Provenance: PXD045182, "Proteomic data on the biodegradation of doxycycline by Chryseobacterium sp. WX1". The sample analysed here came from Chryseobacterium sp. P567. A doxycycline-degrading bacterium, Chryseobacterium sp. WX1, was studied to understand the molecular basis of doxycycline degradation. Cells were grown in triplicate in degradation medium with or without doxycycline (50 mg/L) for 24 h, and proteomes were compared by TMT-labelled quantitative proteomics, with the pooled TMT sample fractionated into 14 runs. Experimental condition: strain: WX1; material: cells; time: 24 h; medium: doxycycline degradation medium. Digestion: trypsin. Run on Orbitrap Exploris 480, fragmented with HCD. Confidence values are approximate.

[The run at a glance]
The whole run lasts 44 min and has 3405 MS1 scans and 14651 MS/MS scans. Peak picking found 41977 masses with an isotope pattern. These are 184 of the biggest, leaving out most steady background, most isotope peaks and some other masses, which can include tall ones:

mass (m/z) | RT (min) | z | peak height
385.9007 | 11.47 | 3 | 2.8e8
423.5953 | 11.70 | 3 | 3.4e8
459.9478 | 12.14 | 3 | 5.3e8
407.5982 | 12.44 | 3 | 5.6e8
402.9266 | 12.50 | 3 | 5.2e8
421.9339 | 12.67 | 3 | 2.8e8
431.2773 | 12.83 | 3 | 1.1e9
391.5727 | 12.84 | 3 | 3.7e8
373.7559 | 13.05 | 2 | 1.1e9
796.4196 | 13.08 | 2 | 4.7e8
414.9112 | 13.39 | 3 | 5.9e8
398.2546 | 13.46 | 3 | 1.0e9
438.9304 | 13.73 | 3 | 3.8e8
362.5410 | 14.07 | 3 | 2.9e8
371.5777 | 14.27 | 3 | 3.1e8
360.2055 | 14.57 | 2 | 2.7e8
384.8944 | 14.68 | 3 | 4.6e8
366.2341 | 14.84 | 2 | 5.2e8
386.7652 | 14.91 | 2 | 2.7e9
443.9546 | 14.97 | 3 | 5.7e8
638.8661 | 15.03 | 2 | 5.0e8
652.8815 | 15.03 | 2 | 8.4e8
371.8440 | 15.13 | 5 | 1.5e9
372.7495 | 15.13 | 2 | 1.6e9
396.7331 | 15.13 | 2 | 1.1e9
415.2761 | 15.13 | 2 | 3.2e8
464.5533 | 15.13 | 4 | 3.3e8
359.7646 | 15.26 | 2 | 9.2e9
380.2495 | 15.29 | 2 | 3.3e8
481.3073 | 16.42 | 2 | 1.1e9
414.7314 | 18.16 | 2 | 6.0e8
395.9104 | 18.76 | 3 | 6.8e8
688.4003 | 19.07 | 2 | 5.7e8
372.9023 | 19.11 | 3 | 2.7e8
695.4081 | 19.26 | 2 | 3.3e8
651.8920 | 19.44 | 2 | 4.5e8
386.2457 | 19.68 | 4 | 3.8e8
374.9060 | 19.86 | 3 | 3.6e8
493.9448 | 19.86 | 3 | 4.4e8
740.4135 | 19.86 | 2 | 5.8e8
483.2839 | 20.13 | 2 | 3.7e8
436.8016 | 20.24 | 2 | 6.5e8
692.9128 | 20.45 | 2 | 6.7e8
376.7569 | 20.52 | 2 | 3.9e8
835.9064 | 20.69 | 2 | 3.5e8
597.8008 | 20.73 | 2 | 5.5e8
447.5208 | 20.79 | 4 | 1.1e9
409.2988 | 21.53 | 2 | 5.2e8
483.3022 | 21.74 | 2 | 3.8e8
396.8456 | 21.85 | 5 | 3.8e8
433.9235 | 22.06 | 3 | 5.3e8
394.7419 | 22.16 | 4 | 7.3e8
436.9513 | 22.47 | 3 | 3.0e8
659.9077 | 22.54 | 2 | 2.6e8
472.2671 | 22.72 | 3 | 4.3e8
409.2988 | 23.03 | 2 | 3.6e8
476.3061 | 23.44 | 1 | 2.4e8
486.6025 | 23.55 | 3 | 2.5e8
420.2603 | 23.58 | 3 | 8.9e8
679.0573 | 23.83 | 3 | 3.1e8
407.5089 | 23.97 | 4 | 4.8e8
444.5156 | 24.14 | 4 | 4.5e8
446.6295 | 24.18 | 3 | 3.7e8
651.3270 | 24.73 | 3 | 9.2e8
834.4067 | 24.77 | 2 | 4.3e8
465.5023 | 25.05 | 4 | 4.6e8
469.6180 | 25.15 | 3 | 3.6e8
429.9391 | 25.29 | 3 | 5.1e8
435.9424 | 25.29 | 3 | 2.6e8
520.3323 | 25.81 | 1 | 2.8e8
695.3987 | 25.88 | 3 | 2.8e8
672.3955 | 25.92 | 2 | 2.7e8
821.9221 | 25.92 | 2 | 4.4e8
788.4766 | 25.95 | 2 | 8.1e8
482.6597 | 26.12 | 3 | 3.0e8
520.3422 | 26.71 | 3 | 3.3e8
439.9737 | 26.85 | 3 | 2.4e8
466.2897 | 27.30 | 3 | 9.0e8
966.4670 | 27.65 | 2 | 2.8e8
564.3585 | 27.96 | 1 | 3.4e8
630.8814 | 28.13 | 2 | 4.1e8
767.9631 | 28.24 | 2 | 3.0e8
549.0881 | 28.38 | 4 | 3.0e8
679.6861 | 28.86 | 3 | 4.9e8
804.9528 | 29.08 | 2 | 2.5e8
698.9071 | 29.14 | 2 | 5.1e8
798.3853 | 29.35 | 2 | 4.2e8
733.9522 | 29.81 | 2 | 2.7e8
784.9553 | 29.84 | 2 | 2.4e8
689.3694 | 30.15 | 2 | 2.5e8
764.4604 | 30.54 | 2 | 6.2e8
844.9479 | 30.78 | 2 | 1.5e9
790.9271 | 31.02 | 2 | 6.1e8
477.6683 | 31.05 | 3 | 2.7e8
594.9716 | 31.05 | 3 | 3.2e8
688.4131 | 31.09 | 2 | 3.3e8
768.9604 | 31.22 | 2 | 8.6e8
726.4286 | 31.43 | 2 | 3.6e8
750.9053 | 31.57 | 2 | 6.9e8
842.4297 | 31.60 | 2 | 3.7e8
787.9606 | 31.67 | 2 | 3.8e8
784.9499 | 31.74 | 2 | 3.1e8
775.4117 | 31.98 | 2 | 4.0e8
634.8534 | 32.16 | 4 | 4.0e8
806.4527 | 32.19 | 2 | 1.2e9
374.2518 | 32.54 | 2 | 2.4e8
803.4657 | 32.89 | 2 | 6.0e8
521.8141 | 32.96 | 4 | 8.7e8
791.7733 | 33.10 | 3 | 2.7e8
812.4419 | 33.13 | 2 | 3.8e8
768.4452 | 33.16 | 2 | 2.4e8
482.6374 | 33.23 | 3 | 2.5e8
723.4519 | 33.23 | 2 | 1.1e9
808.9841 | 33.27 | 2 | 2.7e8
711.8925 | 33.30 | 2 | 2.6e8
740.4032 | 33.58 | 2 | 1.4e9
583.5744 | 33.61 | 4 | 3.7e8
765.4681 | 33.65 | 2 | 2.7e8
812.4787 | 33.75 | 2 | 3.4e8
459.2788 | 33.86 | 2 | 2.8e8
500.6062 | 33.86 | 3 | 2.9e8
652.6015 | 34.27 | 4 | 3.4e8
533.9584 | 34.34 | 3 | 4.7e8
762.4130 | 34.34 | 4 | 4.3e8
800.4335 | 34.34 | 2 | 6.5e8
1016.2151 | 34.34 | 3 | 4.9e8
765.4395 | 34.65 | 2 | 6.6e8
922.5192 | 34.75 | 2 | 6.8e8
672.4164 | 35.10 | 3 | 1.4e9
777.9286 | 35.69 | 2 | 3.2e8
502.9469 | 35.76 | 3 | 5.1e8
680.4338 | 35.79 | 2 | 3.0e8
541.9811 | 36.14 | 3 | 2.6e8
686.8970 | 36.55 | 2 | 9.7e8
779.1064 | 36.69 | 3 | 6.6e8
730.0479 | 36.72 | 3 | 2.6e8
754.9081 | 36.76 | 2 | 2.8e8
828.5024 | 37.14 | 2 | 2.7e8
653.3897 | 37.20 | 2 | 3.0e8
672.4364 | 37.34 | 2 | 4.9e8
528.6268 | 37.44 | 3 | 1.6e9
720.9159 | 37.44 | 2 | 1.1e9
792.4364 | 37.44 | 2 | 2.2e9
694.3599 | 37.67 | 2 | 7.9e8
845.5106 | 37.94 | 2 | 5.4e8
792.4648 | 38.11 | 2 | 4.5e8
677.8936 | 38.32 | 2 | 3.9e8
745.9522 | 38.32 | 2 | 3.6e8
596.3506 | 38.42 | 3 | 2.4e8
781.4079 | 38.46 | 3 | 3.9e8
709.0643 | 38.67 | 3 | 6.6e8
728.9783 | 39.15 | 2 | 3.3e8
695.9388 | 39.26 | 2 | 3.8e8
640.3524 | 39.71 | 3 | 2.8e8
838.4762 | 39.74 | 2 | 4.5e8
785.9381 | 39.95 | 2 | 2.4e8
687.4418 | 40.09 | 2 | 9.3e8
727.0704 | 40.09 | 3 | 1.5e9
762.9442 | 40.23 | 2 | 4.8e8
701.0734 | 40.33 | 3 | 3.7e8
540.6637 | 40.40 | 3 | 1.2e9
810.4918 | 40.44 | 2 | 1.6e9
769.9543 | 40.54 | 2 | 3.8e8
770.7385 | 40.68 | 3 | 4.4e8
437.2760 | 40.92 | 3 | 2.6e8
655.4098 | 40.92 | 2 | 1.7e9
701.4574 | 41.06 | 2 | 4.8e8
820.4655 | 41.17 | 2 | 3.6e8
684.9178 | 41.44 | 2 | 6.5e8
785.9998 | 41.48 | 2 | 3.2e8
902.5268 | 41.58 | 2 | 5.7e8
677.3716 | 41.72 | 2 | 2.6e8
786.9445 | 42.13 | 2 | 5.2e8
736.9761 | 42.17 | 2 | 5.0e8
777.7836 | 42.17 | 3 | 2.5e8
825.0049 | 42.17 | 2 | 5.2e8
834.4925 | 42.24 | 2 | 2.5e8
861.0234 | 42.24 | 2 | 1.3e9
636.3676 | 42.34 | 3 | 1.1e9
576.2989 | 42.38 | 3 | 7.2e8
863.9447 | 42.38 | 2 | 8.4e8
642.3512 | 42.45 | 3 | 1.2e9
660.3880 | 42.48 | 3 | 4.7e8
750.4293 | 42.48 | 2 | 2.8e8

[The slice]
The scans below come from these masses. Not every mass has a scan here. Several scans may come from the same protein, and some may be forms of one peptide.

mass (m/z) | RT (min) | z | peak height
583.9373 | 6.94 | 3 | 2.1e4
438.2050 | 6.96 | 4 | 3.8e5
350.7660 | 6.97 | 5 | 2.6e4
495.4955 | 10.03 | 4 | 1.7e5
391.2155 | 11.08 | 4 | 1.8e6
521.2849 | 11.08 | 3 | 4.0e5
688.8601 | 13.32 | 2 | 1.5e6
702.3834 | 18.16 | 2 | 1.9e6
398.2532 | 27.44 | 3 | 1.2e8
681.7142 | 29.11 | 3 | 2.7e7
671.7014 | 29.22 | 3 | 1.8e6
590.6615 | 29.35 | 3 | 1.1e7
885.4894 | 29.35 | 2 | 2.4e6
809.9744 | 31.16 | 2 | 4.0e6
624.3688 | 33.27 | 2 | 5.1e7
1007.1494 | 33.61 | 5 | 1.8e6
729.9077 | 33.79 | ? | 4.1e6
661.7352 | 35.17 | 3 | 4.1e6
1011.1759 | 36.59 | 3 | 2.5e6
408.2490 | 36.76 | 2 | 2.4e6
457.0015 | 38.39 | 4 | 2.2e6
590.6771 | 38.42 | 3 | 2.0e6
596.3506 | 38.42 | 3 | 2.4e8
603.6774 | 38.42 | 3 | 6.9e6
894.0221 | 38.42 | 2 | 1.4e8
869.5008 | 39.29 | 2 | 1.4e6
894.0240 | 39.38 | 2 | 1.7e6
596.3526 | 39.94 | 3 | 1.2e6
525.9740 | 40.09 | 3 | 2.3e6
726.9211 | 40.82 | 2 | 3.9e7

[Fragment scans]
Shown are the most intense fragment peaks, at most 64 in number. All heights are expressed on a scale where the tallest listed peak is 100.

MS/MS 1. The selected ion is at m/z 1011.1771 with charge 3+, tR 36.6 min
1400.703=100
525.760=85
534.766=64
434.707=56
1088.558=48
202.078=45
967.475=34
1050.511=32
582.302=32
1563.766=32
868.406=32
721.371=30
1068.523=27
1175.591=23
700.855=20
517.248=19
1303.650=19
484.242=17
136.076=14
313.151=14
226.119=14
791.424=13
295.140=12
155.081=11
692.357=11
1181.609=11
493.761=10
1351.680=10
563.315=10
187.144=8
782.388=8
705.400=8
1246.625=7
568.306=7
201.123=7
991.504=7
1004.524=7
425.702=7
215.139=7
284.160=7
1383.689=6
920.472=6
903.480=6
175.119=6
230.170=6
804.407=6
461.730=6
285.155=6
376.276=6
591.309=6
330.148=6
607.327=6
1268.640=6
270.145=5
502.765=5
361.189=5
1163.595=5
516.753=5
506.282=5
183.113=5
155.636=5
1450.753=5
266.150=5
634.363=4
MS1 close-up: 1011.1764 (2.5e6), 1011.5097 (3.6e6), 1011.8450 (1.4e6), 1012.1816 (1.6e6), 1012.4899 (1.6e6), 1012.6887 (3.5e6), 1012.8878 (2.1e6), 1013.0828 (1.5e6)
Possible sequences:
  (tmt)-FETNM(ox)VTISTVYPGASPAEVETSVTR | firm, 99%
Source protein: Efflux RND transporter permease subunit (EU348_15835, A0A411DQD1, Chryseobacterium indologenes)
Ions assigned: y1 (175.119); y5 (563.315); y6 (692.357); y7 (791.424); y8 (920.472); y9 (991.504); y10 (1088.558); y11 (1175.591); y12 (1246.625); y13 (1303.650); y14 (1400.703); y14 2+ (700.855); y15 (1563.766); y15 2+ (782.388); b2 (506.282); b3 (607.327); b4 (721.371); b5 (868.406); b6 (967.475); b7 (1068.523); b8 (1181.609); b9 (1268.640); b5-CH4SO (804.407); b6-CH4SO (903.480); b7-CH4SO (1004.524); b7-H2O (1050.511); b8-H2O (1163.595); b10-H2O (1351.680); b11-H2O (1450.753); internal PG (155.081); internal VT-H2O (183.113); internal TI-CO (187.144); internal VT (201.123); internal TI (215.139); internal PGA (226.119); internal PGAS (313.151); imm(Y) (136.076); tag ion (230.170)

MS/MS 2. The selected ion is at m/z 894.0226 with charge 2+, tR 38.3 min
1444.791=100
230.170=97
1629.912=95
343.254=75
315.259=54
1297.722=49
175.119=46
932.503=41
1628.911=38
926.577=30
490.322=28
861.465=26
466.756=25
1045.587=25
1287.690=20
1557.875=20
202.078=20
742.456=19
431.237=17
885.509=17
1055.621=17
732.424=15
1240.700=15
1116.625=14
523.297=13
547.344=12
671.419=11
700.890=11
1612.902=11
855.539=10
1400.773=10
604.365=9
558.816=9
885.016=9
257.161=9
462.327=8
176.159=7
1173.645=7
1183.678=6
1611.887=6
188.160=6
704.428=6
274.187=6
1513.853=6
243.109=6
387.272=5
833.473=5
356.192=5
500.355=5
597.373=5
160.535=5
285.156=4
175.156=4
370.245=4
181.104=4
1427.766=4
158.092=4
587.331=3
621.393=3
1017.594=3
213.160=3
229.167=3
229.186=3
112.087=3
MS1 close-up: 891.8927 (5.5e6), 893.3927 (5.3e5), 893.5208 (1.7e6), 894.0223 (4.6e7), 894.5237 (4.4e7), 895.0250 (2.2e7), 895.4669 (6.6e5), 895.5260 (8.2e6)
Possible sequences:
  (tmt)-IFGGQEAIAGNIIVR | firm, 99%
Source protein: Large ribosomal subunit protein bL27 (rpmA, A0A411DP88, Chryseobacterium indologenes)
Ions assigned: y1 (175.119); y2 (274.187); y3 (387.272); y4 (500.355); y6 (671.419); y7 (742.456); y8 (855.539); y9 (926.577); y10 (1055.621); y11 (1183.678); y12 (1240.700); y13 (1297.722); y14 (1444.791); b1 (343.254); b2 (490.322); b3 (547.344); b4 (604.365); b5 (732.424); b6 (861.465); b7 (932.503); b8 (1045.587); b9 (1116.625); b10 (1173.645); b11 (1287.690); b12 (1400.773); b13 (1513.853); y1-NH3 (158.092); y2-NH3 (257.161); y3-NH3 (370.245); y5-NH3 (597.373); y14-NH3 (1427.766); a1 (315.259); a2 (462.327); a5 (704.428); a6 (833.473); a8 (1017.594); parent-H2O 2+ (885.016); parent-NH3 2+ (885.509); internal IV (213.160); internal GGQ (243.109); internal GNI (285.156); internal IAGN (356.192); imm(R-NH3) (112.087); tag ion (230.170)

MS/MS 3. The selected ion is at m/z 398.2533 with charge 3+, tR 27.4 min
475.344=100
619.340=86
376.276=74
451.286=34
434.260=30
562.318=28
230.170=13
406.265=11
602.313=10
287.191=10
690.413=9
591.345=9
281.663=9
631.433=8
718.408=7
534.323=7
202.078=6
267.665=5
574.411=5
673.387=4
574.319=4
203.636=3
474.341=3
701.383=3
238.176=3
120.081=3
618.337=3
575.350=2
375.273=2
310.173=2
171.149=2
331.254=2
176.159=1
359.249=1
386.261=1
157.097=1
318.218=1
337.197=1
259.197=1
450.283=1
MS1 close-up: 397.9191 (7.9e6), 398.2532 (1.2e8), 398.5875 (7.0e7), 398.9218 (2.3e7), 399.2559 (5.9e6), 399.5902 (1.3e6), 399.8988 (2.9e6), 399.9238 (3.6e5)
Possible sequences:
  (tmt)-GFQGVVK(tmt) | firm, 99%
Source protein: Large ribosomal subunit protein uL3 (rplC, A0A411DNP4, Chryseobacterium indologenes)
Ions assigned: y1 (376.276); y2 (475.344); y2 2+ (238.176); y3 (574.411); y4 (631.433); b1 (287.191); b2 (434.260); b3 (562.318); b4 (619.340); b5 (718.408); y1-NH3 (359.249); b4-NH3 (602.313); b5-NH3 (701.383); a1 (259.197); a2 (406.265); a3 (534.323); a4 (591.345); a5 (690.413); internal GV (157.097); imm(F) (120.081); tag ion (230.170)

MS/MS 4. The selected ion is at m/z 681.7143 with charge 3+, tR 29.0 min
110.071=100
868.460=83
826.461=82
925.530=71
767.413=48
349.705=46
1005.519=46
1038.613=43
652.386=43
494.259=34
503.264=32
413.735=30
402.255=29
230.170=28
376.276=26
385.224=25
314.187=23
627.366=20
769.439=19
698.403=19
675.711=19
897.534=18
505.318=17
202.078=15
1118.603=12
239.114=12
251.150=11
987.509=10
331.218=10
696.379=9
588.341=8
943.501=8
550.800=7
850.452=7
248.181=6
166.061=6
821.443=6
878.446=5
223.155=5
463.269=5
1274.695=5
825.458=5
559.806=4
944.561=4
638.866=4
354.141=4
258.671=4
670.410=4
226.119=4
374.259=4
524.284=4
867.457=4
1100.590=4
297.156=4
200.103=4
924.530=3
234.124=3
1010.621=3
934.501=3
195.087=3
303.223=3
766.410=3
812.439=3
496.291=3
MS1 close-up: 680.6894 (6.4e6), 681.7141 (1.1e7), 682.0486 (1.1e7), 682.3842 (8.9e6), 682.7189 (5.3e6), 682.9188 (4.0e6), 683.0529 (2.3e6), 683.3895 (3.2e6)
Possible sequences: unassigned

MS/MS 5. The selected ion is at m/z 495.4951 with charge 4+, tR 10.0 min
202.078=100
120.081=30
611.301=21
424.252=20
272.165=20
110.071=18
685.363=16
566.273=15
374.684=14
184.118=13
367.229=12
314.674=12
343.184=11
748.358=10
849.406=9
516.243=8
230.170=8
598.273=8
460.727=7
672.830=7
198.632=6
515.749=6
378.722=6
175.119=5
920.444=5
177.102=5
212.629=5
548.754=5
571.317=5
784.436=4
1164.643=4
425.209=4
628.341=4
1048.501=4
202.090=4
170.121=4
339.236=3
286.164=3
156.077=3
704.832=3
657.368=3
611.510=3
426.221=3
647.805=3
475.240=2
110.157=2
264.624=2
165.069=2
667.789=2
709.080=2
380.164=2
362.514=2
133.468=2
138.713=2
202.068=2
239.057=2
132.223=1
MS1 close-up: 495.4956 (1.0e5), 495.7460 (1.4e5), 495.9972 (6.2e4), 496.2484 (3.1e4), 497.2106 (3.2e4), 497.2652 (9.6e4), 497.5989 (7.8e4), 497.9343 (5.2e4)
Possible sequences:
  (tmt)-HGFGGVM(ox)QATHGQHNR | firm, 99%
Source protein: Large ribosomal subunit protein uL3 (rplC, A0A411DNP4, Chryseobacterium indologenes)
Ions assigned: y1 (175.119); y3 (426.221); y5 (611.301); y6 (748.358); y6 2+ (374.684); y7 (849.406); y7 2+ (425.209); y8 (920.444); y8 2+ (460.727); y9 (1048.501); y10 2+ (598.273); y11 2+ (647.805); y13 2+ (704.832); b1 (367.229); b1 2+ (184.118); b2 (424.252); b2 2+ (212.629); b3 (571.317); b3 2+ (286.164); b4 (628.341); b4 2+ (314.674); b5 (685.363); b5 2+ (343.184); b6 (784.436); y9-H2O 2+ (515.749); y9-NH3 2+ (516.243); y10-CH4SO 2+ (566.273); y13-CH4SO 2+ (672.830); a1 (339.236); a5 (657.368); imm(H) (110.071); imm(F) (120.081); tag ion (230.170)

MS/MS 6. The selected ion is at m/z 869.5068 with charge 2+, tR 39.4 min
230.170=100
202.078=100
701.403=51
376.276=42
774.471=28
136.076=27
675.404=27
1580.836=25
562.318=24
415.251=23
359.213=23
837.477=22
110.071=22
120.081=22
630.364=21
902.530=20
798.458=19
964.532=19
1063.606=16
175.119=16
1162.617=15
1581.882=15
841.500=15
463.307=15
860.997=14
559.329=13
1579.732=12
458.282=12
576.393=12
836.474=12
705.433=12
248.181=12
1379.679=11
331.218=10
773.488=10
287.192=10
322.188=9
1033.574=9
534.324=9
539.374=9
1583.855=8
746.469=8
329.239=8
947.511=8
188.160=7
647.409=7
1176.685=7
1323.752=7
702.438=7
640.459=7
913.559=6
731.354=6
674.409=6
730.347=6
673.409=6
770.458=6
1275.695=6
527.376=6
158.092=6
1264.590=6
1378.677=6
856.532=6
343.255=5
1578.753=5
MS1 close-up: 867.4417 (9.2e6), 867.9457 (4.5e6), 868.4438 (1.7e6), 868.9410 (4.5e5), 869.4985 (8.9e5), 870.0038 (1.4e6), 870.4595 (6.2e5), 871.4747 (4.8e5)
Possible sequences:
  (tmt)-GQFLVQMELSK(tmt) | good, 90%
Source protein: Efflux RND transporter permease subunit (EU348_15835, A0A411DQD1, Chryseobacterium indologenes)
Ions assigned: y1 (376.276); y2 (463.307); y3 (576.393); y4 (705.433); y5 (836.474); y6 (964.532); y7 (1063.606); y8 (1176.685); y9 (1323.752); b1 (287.192); b2 (415.251); b3 (562.318); b4 (675.404); b5 (774.471); b6 (902.530); b7 (1033.574); b8 (1162.617); b9 (1275.695); y6-NH3 (947.511); a3 (534.324); a4 (647.409); parent-NH3 2+ (860.997); imm(F) (120.081); tag ion (230.170)

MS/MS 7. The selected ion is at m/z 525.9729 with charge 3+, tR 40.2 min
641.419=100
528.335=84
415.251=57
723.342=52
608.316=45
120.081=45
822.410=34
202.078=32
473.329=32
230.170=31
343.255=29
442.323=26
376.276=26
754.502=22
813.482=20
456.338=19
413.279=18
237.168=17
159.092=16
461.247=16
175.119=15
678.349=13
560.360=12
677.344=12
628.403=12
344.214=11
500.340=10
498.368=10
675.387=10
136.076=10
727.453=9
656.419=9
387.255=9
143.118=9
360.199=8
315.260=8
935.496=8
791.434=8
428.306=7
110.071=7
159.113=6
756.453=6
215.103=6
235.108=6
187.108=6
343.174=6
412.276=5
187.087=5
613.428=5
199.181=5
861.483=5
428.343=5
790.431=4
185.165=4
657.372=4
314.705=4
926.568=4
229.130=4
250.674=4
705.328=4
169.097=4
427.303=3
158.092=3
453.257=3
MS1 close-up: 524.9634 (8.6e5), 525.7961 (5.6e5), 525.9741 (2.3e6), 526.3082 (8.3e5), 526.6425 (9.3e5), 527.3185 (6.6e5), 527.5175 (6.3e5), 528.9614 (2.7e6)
Possible sequences:
  (tmt)-NAILIVDFTNAR | firm, 99%
Source protein: Efflux RND transporter permease subunit (EU348_15835, A0A411DQD1, Chryseobacterium indologenes)
Ions assigned: y1 (175.119); y3 (360.199); y4 (461.247); y5 (608.316); y6 (723.342); y7 (822.410); y8 (935.496); b1 (344.214); b2 (415.251); b3 (528.335); b4 (641.419); b5 (754.502); y1-NH3 (158.092); y2-NH3 (229.130); y3-NH3 (343.174); y6-H2O (705.328); a2 (387.255); a3 (500.340); a4 (613.428); internal VD-CO (187.108); internal VD (215.103); imm(F) (120.081); tag ion (230.170)
Likely interfering peptide: (tmt)-LVWQGIGSGISVDSPK(tmt), 4+, precursor 526.06. Ions: y1 (376.276); b2 (442.323); y2 (473.329); y3 (560.360); b3 (628.403); y4 (675.387); b5 (813.482); y6 (861.483); b6 (926.568)

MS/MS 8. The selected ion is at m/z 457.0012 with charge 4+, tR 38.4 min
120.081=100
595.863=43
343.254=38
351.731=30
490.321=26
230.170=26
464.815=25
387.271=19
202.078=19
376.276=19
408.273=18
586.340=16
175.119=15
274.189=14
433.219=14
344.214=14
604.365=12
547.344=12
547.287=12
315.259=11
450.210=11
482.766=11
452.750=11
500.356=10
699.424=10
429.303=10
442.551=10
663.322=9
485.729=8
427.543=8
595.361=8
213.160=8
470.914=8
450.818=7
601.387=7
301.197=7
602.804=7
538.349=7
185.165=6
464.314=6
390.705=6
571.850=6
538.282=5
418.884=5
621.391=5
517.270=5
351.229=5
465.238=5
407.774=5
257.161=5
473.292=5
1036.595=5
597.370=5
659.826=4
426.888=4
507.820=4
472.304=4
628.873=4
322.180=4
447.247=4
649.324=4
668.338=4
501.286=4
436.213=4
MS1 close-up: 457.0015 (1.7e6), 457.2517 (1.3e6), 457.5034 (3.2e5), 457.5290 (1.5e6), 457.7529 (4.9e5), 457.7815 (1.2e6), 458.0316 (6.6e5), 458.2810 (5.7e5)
Possible sequences: unknown

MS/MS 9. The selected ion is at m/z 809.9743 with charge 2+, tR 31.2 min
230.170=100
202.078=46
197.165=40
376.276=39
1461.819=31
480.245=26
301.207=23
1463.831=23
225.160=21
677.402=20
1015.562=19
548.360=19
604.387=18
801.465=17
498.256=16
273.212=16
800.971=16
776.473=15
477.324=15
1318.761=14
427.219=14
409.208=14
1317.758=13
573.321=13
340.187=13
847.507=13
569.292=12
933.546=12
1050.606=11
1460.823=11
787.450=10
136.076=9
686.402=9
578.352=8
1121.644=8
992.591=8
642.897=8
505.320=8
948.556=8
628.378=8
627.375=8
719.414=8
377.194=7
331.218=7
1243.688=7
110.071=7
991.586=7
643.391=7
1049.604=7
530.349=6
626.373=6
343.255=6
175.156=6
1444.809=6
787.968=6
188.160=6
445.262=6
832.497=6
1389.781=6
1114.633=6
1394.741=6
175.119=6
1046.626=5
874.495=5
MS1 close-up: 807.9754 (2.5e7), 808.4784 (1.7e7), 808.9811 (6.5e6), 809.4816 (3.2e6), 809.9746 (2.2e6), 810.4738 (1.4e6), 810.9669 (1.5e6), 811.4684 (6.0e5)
Possible sequences:
  (tmt)-TNQLTLDVEK(tmt) | firm, 99%
Source protein: Efflux RND transporter permease subunit (EU348_15835, A0A411DQD1, Chryseobacterium indologenes)
Ions assigned: y1 (376.276); y2 (505.320); y3 (604.387); y4 (719.414); y5 (832.497); y6 (933.546); y7 (1046.626); b1 (331.218); b2 (445.262); b3 (573.321); b4 (686.402); b5 (787.450); b7 (1015.562); b8 (1114.633); parent-H2O 2+ (800.971); parent-NH3 2+ (801.465); tag ion (230.170)

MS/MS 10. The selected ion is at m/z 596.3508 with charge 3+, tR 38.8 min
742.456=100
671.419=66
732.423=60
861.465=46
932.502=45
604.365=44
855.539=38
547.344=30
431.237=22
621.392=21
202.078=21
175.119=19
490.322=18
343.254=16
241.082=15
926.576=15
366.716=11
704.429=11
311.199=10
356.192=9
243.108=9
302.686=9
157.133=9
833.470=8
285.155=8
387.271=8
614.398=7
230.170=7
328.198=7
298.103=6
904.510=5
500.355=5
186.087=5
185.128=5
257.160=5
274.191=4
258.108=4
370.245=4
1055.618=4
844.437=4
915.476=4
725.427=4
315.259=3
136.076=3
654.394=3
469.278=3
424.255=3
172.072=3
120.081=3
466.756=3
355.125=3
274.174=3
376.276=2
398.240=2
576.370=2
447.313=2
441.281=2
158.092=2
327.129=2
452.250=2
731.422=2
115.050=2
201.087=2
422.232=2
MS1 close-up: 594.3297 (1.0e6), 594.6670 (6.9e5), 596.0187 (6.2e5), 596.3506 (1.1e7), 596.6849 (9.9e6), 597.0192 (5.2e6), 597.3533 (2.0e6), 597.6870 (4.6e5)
The same neutral mass as scan 2, in a different charge state. The peaks in common include that scan's y1, y3, y4, y6, y7, y8, y9 and y10.
Possible sequences:
  (tmt)-IFGGQEAIAGNIIVR | firm, 99%
Source protein: Large ribosomal subunit protein bL27 (rpmA, A0A411DP88, Chryseobacterium indologenes)
Ions assigned: y1 (175.119); y3 (387.271); y4 (500.355); y5 (614.398); y6 (671.419); y7 (742.456); y8 (855.539); y9 (926.576); y10 (1055.618); b1 (343.254); b2 (490.322); b3 (547.344); b4 (604.365); b5 (732.423); b6 (861.465); b7 (932.502); y1-NH3 (158.092); y2-NH3 (257.160); y3-NH3 (370.245); y6-NH3 (654.394); y7-NH3 (725.427); b6-NH3 (844.437); b7-NH3 (915.476); a1 (315.259); a4 (576.370); a5 (704.429); a6 (833.470); a7 (904.510); internal GG (115.050); internal AI-CO (157.133); internal GN (172.072); internal AI (185.128); internal GQ (186.087); internal EA (201.087); internal GGQ (243.108); internal QE (258.108); internal GNI (285.155); internal IAGN (356.192); internal GNII (398.240); imm(F) (120.081); tag ion (230.170)

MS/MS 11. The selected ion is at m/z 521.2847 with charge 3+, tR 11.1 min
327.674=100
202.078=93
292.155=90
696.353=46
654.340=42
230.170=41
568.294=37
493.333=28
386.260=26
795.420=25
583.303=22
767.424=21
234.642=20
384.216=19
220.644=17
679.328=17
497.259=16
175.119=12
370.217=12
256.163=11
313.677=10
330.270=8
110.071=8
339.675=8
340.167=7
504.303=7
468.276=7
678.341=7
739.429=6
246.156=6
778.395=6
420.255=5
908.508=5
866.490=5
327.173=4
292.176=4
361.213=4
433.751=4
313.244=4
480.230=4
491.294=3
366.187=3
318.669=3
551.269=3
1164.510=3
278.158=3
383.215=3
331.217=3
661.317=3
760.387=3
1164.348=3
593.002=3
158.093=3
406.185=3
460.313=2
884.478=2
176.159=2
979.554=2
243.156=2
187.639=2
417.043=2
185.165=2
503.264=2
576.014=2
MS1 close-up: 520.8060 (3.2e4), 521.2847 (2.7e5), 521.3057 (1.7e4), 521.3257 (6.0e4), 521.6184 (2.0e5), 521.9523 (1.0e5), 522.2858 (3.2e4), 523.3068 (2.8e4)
Possible sequences:
  (tmt)-THDALVQANHAR | firm, 99%
Source protein: Efflux RND transporter permease subunit (EU348_15835, A0A411DQD1, Chryseobacterium indologenes)
Ions assigned: y1 (175.119); y2 (246.156); y3 (383.215); y4 (497.259); y5 (568.294); y6 (696.353); y7 (795.420); y8 (908.508); b1 (331.217); b2 (468.276); b2 2+ (234.642); b3 (583.303); b3 2+ (292.155); b4 (654.340); b4 2+ (327.674); b5 (767.424); b5 2+ (384.216); b6 (866.490); b6 2+ (433.751); y1-NH3 (158.093); y3-NH3 (366.187); y4-NH3 (480.230); y5-NH3 (551.269); y6-NH3 (679.328); y6-NH3 2+ (340.167); y7-NH3 (778.395); b4-H2O 2+ (318.669); a5 (739.429); imm(H) (110.071); tag ion (230.170)

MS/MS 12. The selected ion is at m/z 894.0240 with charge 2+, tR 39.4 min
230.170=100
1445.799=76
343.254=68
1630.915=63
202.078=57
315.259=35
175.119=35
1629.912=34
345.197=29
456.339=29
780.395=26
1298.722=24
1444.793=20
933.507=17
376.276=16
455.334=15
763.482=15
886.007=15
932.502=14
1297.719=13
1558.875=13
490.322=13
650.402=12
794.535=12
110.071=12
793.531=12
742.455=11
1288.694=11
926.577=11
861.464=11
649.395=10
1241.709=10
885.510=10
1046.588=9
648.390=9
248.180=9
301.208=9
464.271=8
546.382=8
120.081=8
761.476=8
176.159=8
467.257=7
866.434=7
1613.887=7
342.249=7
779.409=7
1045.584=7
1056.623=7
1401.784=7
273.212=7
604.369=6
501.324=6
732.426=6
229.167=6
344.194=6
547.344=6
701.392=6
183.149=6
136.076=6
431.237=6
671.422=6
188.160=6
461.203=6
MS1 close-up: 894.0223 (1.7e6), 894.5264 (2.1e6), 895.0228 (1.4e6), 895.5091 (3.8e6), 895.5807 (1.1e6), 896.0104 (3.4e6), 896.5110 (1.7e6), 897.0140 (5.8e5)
Same precursor as scan 2. The peaks in common include scan 2's b7, b8, y1, y6, y7, y9, y13 and y14.
Possible sequences:
  (tmt)-IFGGQEAIAGNIIVR | firm, 99%
Source protein: Large ribosomal subunit protein bL27 (rpmA, A0A411DP88, Chryseobacterium indologenes)
Ions assigned: y1 (175.119); y6 (671.422); y7 (742.455); y9 (926.577); y13 (1297.719); y14 (1444.793); b1 (343.254); b2 (490.322); b3 (547.344); b4 (604.369); b5 (732.426); b6 (861.464); b7 (932.502); b8 (1045.584); a1 (315.259); parent-NH3 2+ (885.510); imm(F) (120.081); tag ion (230.170); parent-NH3 2+ 13C (886.007); b7 13C (933.507)

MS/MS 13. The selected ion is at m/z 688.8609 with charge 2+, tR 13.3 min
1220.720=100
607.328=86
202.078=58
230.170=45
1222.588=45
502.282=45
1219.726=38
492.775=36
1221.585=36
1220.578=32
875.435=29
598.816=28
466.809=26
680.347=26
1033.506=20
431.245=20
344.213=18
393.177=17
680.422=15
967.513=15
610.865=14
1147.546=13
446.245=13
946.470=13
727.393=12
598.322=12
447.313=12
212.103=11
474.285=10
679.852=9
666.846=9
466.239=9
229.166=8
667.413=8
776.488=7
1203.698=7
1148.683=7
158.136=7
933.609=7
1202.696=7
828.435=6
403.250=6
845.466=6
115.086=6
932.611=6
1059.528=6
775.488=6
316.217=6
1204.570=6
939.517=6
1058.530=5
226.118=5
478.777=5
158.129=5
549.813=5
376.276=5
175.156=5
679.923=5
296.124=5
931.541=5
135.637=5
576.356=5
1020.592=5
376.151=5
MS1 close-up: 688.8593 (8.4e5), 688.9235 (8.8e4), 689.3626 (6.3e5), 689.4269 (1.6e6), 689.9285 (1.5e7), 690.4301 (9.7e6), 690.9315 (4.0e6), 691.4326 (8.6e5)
Possible sequences:
  (tmt)-NSAPQTRPNY | firm, 99%
Source protein: Prolyl-tRNA synthetase (EU348_08325, A0A411DLE5, Chryseobacterium indologenes)
Ions assigned: y2 (296.124); y3 (393.177); y7 (875.435); y8 (946.470); y9 (1033.506); b1 (344.213); b2 (431.245); b3 (502.282); b5 (727.393); b6 (828.435); b7 2+ (492.775); b9 2+ (598.322); y3-NH3 (376.151); b7-NH3 (967.513); a1 (316.217); a2 (403.250); a3 (474.285); parent-H2O 2+ (679.852); parent-NH3 2+ (680.347); tag ion (230.170)

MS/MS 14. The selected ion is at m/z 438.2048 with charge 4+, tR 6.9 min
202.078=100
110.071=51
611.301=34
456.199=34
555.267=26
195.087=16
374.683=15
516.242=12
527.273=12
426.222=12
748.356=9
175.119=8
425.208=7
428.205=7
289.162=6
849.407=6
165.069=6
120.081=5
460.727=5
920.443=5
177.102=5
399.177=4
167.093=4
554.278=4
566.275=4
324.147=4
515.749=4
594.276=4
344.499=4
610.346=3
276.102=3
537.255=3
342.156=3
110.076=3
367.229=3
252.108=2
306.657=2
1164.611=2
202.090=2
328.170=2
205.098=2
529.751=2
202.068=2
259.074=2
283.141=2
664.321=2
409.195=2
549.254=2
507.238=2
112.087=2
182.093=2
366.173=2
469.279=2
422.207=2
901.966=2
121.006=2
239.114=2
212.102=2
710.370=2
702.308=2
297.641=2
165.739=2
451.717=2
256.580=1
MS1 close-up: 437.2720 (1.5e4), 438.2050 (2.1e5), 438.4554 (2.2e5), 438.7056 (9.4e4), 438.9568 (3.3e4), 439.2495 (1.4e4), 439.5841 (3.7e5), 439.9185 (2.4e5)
Against scan 5, this peptide measures about 229.16 Da lighter. The peaks in common include scan 5's y3, y5, y6, y6 2+, y7, y7 2+, y8 and y8 2+. Shifted by that mass: that scan's b2 to 195.087, b3 to 342.156, b4 to 399.177, b5 to 456.199, b6 to 555.267.
Possible sequences:
  HGFGGVM(ox)QATHGQHNR | firm, 99%
Source protein: Large ribosomal subunit protein uL3 (rplC, A0A411DNP4, Chryseobacterium indologenes)
Ions assigned: y1 (175.119); y2 (289.162); y3 (426.222); y4 (554.278); y5 (611.301); y6 (748.356); y6 2+ (374.683); y7 (849.407); y7 2+ (425.208); y8 (920.443); y8 2+ (460.727); b2 (195.087); b3 (342.156); b4 (399.177); b5 (456.199); b6 (555.267); b7 (702.308); y3-NH3 (409.195); y3-NH3 2+ (205.098); y5-NH3 (594.276); y5-NH3 2+ (297.641); y6-NH3 2+ (366.173); y8-H2O 2+ (451.717); y9-H2O 2+ (515.749); y9-NH3 2+ (516.242); b3-H2O (324.147); b6-H2O (537.255); a2 (167.093); a5 (428.205); a6 (527.273); parent-CH4SO 4+ (422.207); internal TH (239.114); internal HN (252.108); internal M(ox)Q (276.102); imm(H) (110.071); imm(R-NH3) (112.087); imm(F) (120.081)

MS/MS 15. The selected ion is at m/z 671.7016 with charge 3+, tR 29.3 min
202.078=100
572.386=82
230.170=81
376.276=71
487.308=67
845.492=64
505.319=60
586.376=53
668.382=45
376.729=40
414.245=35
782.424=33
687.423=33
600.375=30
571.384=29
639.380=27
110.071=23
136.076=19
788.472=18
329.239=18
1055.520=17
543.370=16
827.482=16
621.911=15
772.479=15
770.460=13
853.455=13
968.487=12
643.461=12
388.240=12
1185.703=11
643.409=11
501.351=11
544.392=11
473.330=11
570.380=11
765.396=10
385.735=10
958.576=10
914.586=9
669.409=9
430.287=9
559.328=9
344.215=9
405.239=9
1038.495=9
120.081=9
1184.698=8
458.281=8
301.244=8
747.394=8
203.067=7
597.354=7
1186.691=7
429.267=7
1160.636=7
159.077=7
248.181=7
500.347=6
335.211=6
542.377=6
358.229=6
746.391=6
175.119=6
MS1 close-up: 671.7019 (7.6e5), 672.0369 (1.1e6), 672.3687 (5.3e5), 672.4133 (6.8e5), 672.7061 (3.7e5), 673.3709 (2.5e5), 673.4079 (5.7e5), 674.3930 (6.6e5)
Possible sequences:
  (tmt)-SAVVTTGLSDANYEK(tmt) | firm, 99%
Source protein: a variant or close relative of TROVE domain-containing protein (EG352_19395, A0AAD0YVD6, Chryseobacterium indologenes)
Ions assigned: y1 (376.276); y2 (505.319); y3 (668.382); y4 (782.424); y5 (853.455); y6 (968.487); y7 (1055.520); b2 (388.240); b3 (487.308); b4 (586.376); b5 (687.423); b6 (788.472); b7 (845.492); b8 (958.576); b10 (1160.636); y4-NH3 (765.396); y7-NH3 (1038.495); b5-H2O (669.409); b6-H2O (770.460); b7-H2O (827.482); internal TG (159.077); internal SD (203.067); imm(Y) (136.076); tag ion (230.170)

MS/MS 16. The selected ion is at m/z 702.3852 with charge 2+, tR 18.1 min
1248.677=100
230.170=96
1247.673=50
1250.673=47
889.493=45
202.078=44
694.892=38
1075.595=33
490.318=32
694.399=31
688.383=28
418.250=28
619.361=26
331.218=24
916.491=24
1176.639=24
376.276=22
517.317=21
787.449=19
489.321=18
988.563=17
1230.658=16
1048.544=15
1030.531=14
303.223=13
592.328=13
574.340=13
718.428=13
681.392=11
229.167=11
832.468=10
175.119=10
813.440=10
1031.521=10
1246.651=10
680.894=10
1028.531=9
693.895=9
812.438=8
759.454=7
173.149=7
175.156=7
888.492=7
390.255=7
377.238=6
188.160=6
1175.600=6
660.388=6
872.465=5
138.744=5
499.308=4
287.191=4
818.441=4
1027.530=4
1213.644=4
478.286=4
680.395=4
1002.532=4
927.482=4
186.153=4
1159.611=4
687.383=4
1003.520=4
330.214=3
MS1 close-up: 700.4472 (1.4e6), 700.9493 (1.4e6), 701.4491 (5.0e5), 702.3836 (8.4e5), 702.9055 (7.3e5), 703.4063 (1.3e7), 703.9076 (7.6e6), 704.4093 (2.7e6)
Possible sequences:
  (tmt)-FTNPQGQQVR | tentative, 50%
Source protein: Efflux RND transporter permease subunit (EU348_15835, A0A411DQD1, Chryseobacterium indologenes), if the peptide is right
Ions assigned: y1 (175.119); y7 (812.438); y9 (1027.530); b1 (377.238); b2 (478.286); b3 (592.328); tag ion (230.170)

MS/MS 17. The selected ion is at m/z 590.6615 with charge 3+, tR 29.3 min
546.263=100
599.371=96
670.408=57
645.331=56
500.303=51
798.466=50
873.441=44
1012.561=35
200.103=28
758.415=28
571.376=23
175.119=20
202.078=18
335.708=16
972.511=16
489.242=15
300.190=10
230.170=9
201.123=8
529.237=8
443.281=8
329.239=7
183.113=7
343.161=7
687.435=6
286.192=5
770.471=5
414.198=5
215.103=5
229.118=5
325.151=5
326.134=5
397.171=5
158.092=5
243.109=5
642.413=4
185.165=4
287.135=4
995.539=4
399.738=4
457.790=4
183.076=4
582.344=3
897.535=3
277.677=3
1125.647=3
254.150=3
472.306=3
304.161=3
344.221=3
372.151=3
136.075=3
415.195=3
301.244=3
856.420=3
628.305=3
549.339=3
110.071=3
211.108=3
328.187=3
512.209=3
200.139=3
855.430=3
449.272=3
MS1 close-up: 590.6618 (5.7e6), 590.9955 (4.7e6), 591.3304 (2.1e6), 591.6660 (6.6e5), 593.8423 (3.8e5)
Possible sequences:
  (tmt)-VNGVAQVDLVGGQER | firm, 99%
Source protein: Efflux RND transporter permease subunit (EU348_15835, A0A411DQD1, Chryseobacterium indologenes)
Ions assigned: y1 (175.119); y2 (304.161); y4 (489.242); y5 (546.263); y6 (645.331); y7 (758.415); y8 (873.441); y9 (972.511); b1 (329.239); b2 (443.281); b3 (500.303); b4 (599.371); b5 (670.408); b6 (798.466); b7 (897.535); b8 (1012.561); b9 (1125.647); y1-NH3 (158.092); y2-NH3 (287.135); y3-NH3 (415.195); y5-NH3 (529.237); y6-NH3 (628.305); y8-H2O (855.430); y8-NH3 (856.420); b4-NH3 (582.344); b8-NH3 (995.539); a1 (301.244); a3 (472.306); a4 (571.376); a5 (642.413); a6 (770.471); internal AQ (200.103); internal DL-CO (201.123); internal VD (215.103); internal DL (229.118); internal GGQ (243.109); internal VDL (328.187); internal QVD (343.161); internal GGQE (372.151); internal AQVD (414.198); tag ion (230.170)

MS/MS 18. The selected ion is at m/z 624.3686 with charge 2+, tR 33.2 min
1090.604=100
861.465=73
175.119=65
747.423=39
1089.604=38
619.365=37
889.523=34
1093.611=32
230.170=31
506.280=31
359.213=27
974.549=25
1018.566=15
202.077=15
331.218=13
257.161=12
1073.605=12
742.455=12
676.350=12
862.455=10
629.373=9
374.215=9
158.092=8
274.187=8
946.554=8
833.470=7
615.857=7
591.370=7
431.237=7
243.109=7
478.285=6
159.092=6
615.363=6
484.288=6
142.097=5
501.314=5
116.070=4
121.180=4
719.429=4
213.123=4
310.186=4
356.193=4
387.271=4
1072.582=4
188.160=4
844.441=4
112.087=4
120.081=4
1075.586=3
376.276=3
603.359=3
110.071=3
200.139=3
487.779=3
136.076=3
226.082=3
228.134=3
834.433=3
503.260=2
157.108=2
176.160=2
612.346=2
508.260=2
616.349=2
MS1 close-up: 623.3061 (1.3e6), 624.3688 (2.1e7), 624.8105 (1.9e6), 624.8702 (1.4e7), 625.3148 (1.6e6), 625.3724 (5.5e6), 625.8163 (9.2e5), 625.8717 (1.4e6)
Possible sequences:
  (tmt)-EFIQNIVR | firm, 99%
Source protein: 5'-nucleotidase SurE (surE, A0A411DS38, Chryseobacterium indologenes)
Ions assigned: y1 (175.119); y2 (274.187); y3 (387.271); y4 (501.314); y5 (629.373); y6 (742.455); y7 (889.523); b1 (359.213); b2 (506.280); b3 (619.365); b4 (747.423); b5 (861.465); b6 (974.549); y1-H2O (157.108); y1-NH3 (158.092); y2-NH3 (257.161); y4-NH3 (484.288); y5-NH3 (612.346); b5-NH3 (844.441); a1 (331.218); a2 (478.285); a3 (591.370); a4 (719.429); a5 (833.470); a6 (946.554); parent-H2O 2+ (615.363); parent-NH3 2+ (615.857); internal NI-CO (200.139); internal NI (228.134); internal QN (243.109); internal IQN (356.193); internal FIQN (503.260); imm(R-NH3) (112.087); imm(F) (120.081); tag ion (230.170)

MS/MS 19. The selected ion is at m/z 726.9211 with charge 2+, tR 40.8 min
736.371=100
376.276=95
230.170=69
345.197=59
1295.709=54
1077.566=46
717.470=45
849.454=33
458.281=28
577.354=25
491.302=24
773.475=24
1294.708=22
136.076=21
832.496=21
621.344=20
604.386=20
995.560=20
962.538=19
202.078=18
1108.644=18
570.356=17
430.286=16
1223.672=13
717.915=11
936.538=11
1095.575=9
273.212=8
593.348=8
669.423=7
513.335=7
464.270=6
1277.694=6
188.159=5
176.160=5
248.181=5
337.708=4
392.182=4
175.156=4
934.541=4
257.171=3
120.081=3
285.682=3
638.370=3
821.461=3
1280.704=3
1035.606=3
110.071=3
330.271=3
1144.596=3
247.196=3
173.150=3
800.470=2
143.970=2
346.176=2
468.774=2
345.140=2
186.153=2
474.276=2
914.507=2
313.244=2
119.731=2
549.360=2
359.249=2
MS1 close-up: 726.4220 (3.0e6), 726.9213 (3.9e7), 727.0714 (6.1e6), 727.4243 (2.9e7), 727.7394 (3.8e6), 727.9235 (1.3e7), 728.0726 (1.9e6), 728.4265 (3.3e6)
Possible sequences:
  (tmt)-DLYDLLDK(tmt) | firm, 99%
Source protein: Efflux RND transporter permease subunit (EU348_15835, A0A411DQD1, Chryseobacterium indologenes)
Ions assigned: y1 (376.276); y2 (491.302); y3 (604.386); y4 (717.470); y5 (832.496); y6 (995.560); y7 (1108.644); b1 (345.197); b2 (458.281); b3 (621.344); b4 (736.371); b5 (849.454); b6 (962.538); b7 (1077.566); y1-NH3 (359.249); y2-NH3 (474.276); a2 (430.286); a3 (593.348); a5 (821.461); a6 (934.541); parent-H2O 2+ (717.915); internal LYD (392.182); imm(Y) (136.076); tag ion (230.170)
Likely interfering peptide: (tmt)-SFIPVYVTENMVGHK(tmt), 3+, precursor 727.07. Ions: b2 (464.270); y2 (513.335); y3 (570.356); b3 (577.354); y4 (669.423); b5 (773.475); y6 (914.507); b6 (936.538); b7 (1035.606); y8 (1144.596)

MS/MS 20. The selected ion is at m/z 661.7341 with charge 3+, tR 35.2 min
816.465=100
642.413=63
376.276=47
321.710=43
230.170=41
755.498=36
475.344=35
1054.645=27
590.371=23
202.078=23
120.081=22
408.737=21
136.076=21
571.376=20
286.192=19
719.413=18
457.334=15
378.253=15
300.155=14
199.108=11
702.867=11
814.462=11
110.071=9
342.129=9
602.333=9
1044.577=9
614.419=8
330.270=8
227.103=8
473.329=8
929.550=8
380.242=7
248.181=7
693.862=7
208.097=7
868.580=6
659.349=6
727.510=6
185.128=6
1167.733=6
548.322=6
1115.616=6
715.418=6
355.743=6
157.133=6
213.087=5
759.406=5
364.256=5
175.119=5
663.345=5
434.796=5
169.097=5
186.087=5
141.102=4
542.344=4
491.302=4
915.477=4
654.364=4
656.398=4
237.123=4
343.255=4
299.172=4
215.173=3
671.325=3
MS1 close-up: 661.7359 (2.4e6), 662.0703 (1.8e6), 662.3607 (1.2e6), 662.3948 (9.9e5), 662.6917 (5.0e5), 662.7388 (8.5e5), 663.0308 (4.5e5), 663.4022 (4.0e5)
Possible sequences:
  K(tmt)VNAILADLPEDVK(tmt) | firm, 98%
Source protein: Efflux RND transporter permease subunit (EU348_15835, A0A411DQD1, Chryseobacterium indologenes)
Ions assigned: y1 (376.276); y2 (475.344); y3 (590.371); y4 (719.413); y5 (816.465); y5 2+ (408.737); y6 (929.550); y7 (1044.577); y8 (1115.616); b2 (457.334); b3 (571.376); b3 2+ (286.192); b4 (642.413); b4 2+ (321.710); b5 (755.498); b5 2+ (378.253); b6 (868.580); b6 2+ (434.796); b8 (1054.645); b9 (1167.733); a1 (330.270); a4 (614.419); internal AI-CO (157.133); internal AI (185.128); internal NA (186.087); internal PE-CO (199.108); internal PE (227.103); internal NAI (299.172); internal LAD (300.155); internal PED (342.129); tag ion (230.170)

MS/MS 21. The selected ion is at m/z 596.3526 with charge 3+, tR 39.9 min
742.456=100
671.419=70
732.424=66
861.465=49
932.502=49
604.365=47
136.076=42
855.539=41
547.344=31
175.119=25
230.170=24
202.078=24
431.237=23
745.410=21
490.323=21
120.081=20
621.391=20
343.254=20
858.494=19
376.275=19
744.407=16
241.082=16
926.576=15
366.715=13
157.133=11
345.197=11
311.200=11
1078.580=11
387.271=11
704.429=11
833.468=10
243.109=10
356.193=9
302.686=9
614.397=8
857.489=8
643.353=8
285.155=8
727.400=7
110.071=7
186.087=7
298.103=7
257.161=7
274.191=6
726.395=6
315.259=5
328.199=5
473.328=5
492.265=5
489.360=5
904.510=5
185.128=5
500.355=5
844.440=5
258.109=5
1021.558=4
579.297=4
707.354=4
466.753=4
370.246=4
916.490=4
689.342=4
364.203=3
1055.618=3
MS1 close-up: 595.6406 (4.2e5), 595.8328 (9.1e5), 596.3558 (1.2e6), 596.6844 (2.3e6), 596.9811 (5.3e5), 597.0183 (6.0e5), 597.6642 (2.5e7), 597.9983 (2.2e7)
Same neutral mass as scan 12, at another charge. Recurring here: that scan's b4, b5, b6, b7, y1, y6, y7 and y9.
Possible sequences:
  (tmt)-IFGGQEAIAGNIIVR | firm, 99%
Source protein: Large ribosomal subunit protein bL27 (rpmA, A0A411DP88, Chryseobacterium indologenes)
Ions assigned: y1 (175.119); y3 (387.271); y4 (500.355); y5 (614.397); y6 (671.419); y7 (742.456); y8 (855.539); y9 (926.576); y10 (1055.618); b1 (343.254); b2 (490.323); b3 (547.344); b4 (604.365); b5 (732.424); b6 (861.465); b7 (932.502); y2-NH3 (257.161); y3-NH3 (370.246); b6-NH3 (844.440); a1 (315.259); a5 (704.429); a6 (833.468); a7 (904.510); internal AI-CO (157.133); internal AI (185.128); internal GQ (186.087); internal GGQ (243.109); internal QE (258.109); internal GNI (285.155); internal IAGN (356.193); imm(F) (120.081); tag ion (230.170)

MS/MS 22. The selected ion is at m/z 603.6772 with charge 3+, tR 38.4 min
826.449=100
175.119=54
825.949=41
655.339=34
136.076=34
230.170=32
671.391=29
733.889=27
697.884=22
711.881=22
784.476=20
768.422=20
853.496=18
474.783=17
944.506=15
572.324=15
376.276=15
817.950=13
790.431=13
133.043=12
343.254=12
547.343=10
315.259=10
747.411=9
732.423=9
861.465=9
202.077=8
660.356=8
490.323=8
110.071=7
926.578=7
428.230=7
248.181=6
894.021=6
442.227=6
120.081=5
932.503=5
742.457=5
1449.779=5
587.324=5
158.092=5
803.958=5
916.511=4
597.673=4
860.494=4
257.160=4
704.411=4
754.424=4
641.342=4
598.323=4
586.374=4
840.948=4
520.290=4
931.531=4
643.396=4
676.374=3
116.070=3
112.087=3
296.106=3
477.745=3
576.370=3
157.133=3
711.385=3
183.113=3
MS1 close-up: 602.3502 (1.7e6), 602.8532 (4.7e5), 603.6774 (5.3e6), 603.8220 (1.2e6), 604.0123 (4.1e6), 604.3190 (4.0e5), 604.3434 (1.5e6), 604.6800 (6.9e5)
Possible sequences: no peptide assigned

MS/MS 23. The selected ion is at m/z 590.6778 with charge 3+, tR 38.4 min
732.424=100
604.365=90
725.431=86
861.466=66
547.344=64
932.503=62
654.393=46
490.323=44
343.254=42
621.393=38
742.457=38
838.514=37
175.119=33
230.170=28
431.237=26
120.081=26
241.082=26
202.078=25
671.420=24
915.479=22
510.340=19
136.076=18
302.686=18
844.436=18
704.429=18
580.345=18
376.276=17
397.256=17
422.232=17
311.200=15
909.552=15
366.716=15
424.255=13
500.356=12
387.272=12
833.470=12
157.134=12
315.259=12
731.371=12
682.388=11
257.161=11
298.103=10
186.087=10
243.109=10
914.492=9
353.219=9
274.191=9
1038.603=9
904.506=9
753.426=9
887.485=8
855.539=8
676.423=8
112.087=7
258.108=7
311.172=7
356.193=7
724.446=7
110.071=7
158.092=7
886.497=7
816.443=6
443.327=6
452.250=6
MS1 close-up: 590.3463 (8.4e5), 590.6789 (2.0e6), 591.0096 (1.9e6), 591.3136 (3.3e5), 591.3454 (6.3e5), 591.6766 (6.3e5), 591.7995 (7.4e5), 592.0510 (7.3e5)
Possible sequences: unassigned

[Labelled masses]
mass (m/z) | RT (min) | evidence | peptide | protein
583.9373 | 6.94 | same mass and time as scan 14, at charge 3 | HGFGGVM(ox)QATHGQHNR | rplC
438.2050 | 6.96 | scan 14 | HGFGGVM(ox)QATHGQHNR | rplC
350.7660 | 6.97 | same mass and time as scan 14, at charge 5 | HGFGGVM(ox)QATHGQHNR | rplC
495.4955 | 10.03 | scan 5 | (tmt)-HGFGGVM(ox)QATHGQHNR | rplC
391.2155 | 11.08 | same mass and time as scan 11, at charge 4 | (tmt)-THDALVQANHAR | Efflux RND transporter permease subunit (A0A411DQD1)
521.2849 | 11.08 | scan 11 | (tmt)-THDALVQANHAR | Efflux RND transporter permease subunit (A0A411DQD1)
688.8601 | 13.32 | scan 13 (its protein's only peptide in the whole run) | (tmt)-NSAPQTRPNY | Prolyl-tRNA synthetase (A0A411DLE5) (rests on one peptide)
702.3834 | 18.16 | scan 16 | (tmt)-FTNPQGQQVR (uncertain) | Efflux RND transporter permease subunit (A0A411DQD1), if the peptide is right
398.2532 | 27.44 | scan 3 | (tmt)-GFQGVVK(tmt) | rplC
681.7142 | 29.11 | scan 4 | not assigned | -
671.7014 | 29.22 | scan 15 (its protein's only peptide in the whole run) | (tmt)-SAVVTTGLSDANYEK(tmt) | a variant or close relative of TROVE domain-containing protein (A0AAD0YVD6) (rests on one peptide)
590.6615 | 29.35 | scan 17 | (tmt)-VNGVAQVDLVGGQER | Efflux RND transporter permease subunit (A0A411DQD1)
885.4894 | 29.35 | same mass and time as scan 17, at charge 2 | (tmt)-VNGVAQVDLVGGQER | Efflux RND transporter permease subunit (A0A411DQD1)
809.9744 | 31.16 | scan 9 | (tmt)-TNQLTLDVEK(tmt) | Efflux RND transporter permease subunit (A0A411DQD1)
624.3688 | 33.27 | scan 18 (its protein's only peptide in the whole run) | (tmt)-EFIQNIVR | surE (rests on one peptide)
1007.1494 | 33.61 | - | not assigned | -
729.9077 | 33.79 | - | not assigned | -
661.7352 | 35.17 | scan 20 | K(tmt)VNAILADLPEDVK(tmt) | Efflux RND transporter permease subunit (A0A411DQD1)
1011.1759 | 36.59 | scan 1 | (tmt)-FETNM(ox)VTISTVYPGASPAEVETSVTR | Efflux RND transporter permease subunit (A0A411DQD1)
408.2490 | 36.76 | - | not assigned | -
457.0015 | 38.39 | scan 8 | not assigned | -
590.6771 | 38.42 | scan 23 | not assigned | -
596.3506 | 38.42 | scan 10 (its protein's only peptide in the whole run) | (tmt)-IFGGQEAIAGNIIVR | rpmA (rests on one peptide)
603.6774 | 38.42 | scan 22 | not assigned | -
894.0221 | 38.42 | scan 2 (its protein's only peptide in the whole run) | (tmt)-IFGGQEAIAGNIIVR | rpmA (rests on one peptide)
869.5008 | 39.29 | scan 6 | (tmt)-GQFLVQMELSK(tmt) | Efflux RND transporter permease subunit (A0A411DQD1)
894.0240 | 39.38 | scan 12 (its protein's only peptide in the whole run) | (tmt)-IFGGQEAIAGNIIVR | rpmA (rests on one peptide)
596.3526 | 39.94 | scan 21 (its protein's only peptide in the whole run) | (tmt)-IFGGQEAIAGNIIVR | rpmA (rests on one peptide)
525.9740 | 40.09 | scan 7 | (tmt)-NAILIVDFTNAR | Efflux RND transporter permease subunit (A0A411DQD1)
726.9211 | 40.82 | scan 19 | (tmt)-DLYDLLDK(tmt) | Efflux RND transporter permease subunit (A0A411DQD1)

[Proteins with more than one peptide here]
- Scans 1, 6, 7, 9, 11, 17, 19 and 20: 8 peptides of Efflux RND transporter permease subunit (EU348_15835, A0A411DQD1, Chryseobacterium indologenes). These scans cover residues 40-65, 111-124, 152-159, 168-182, 567-577, 584-593, 935-946 and 953-964 of its 1062 residues. Scan 16 may belong here too.
- Scans 3, 5 and 14: 2 peptides of Large ribosomal subunit protein uL3 (rplC, A0A411DNP4, Chryseobacterium indologenes). These scans cover residues 117-123 and 125-140 of its 208 residues.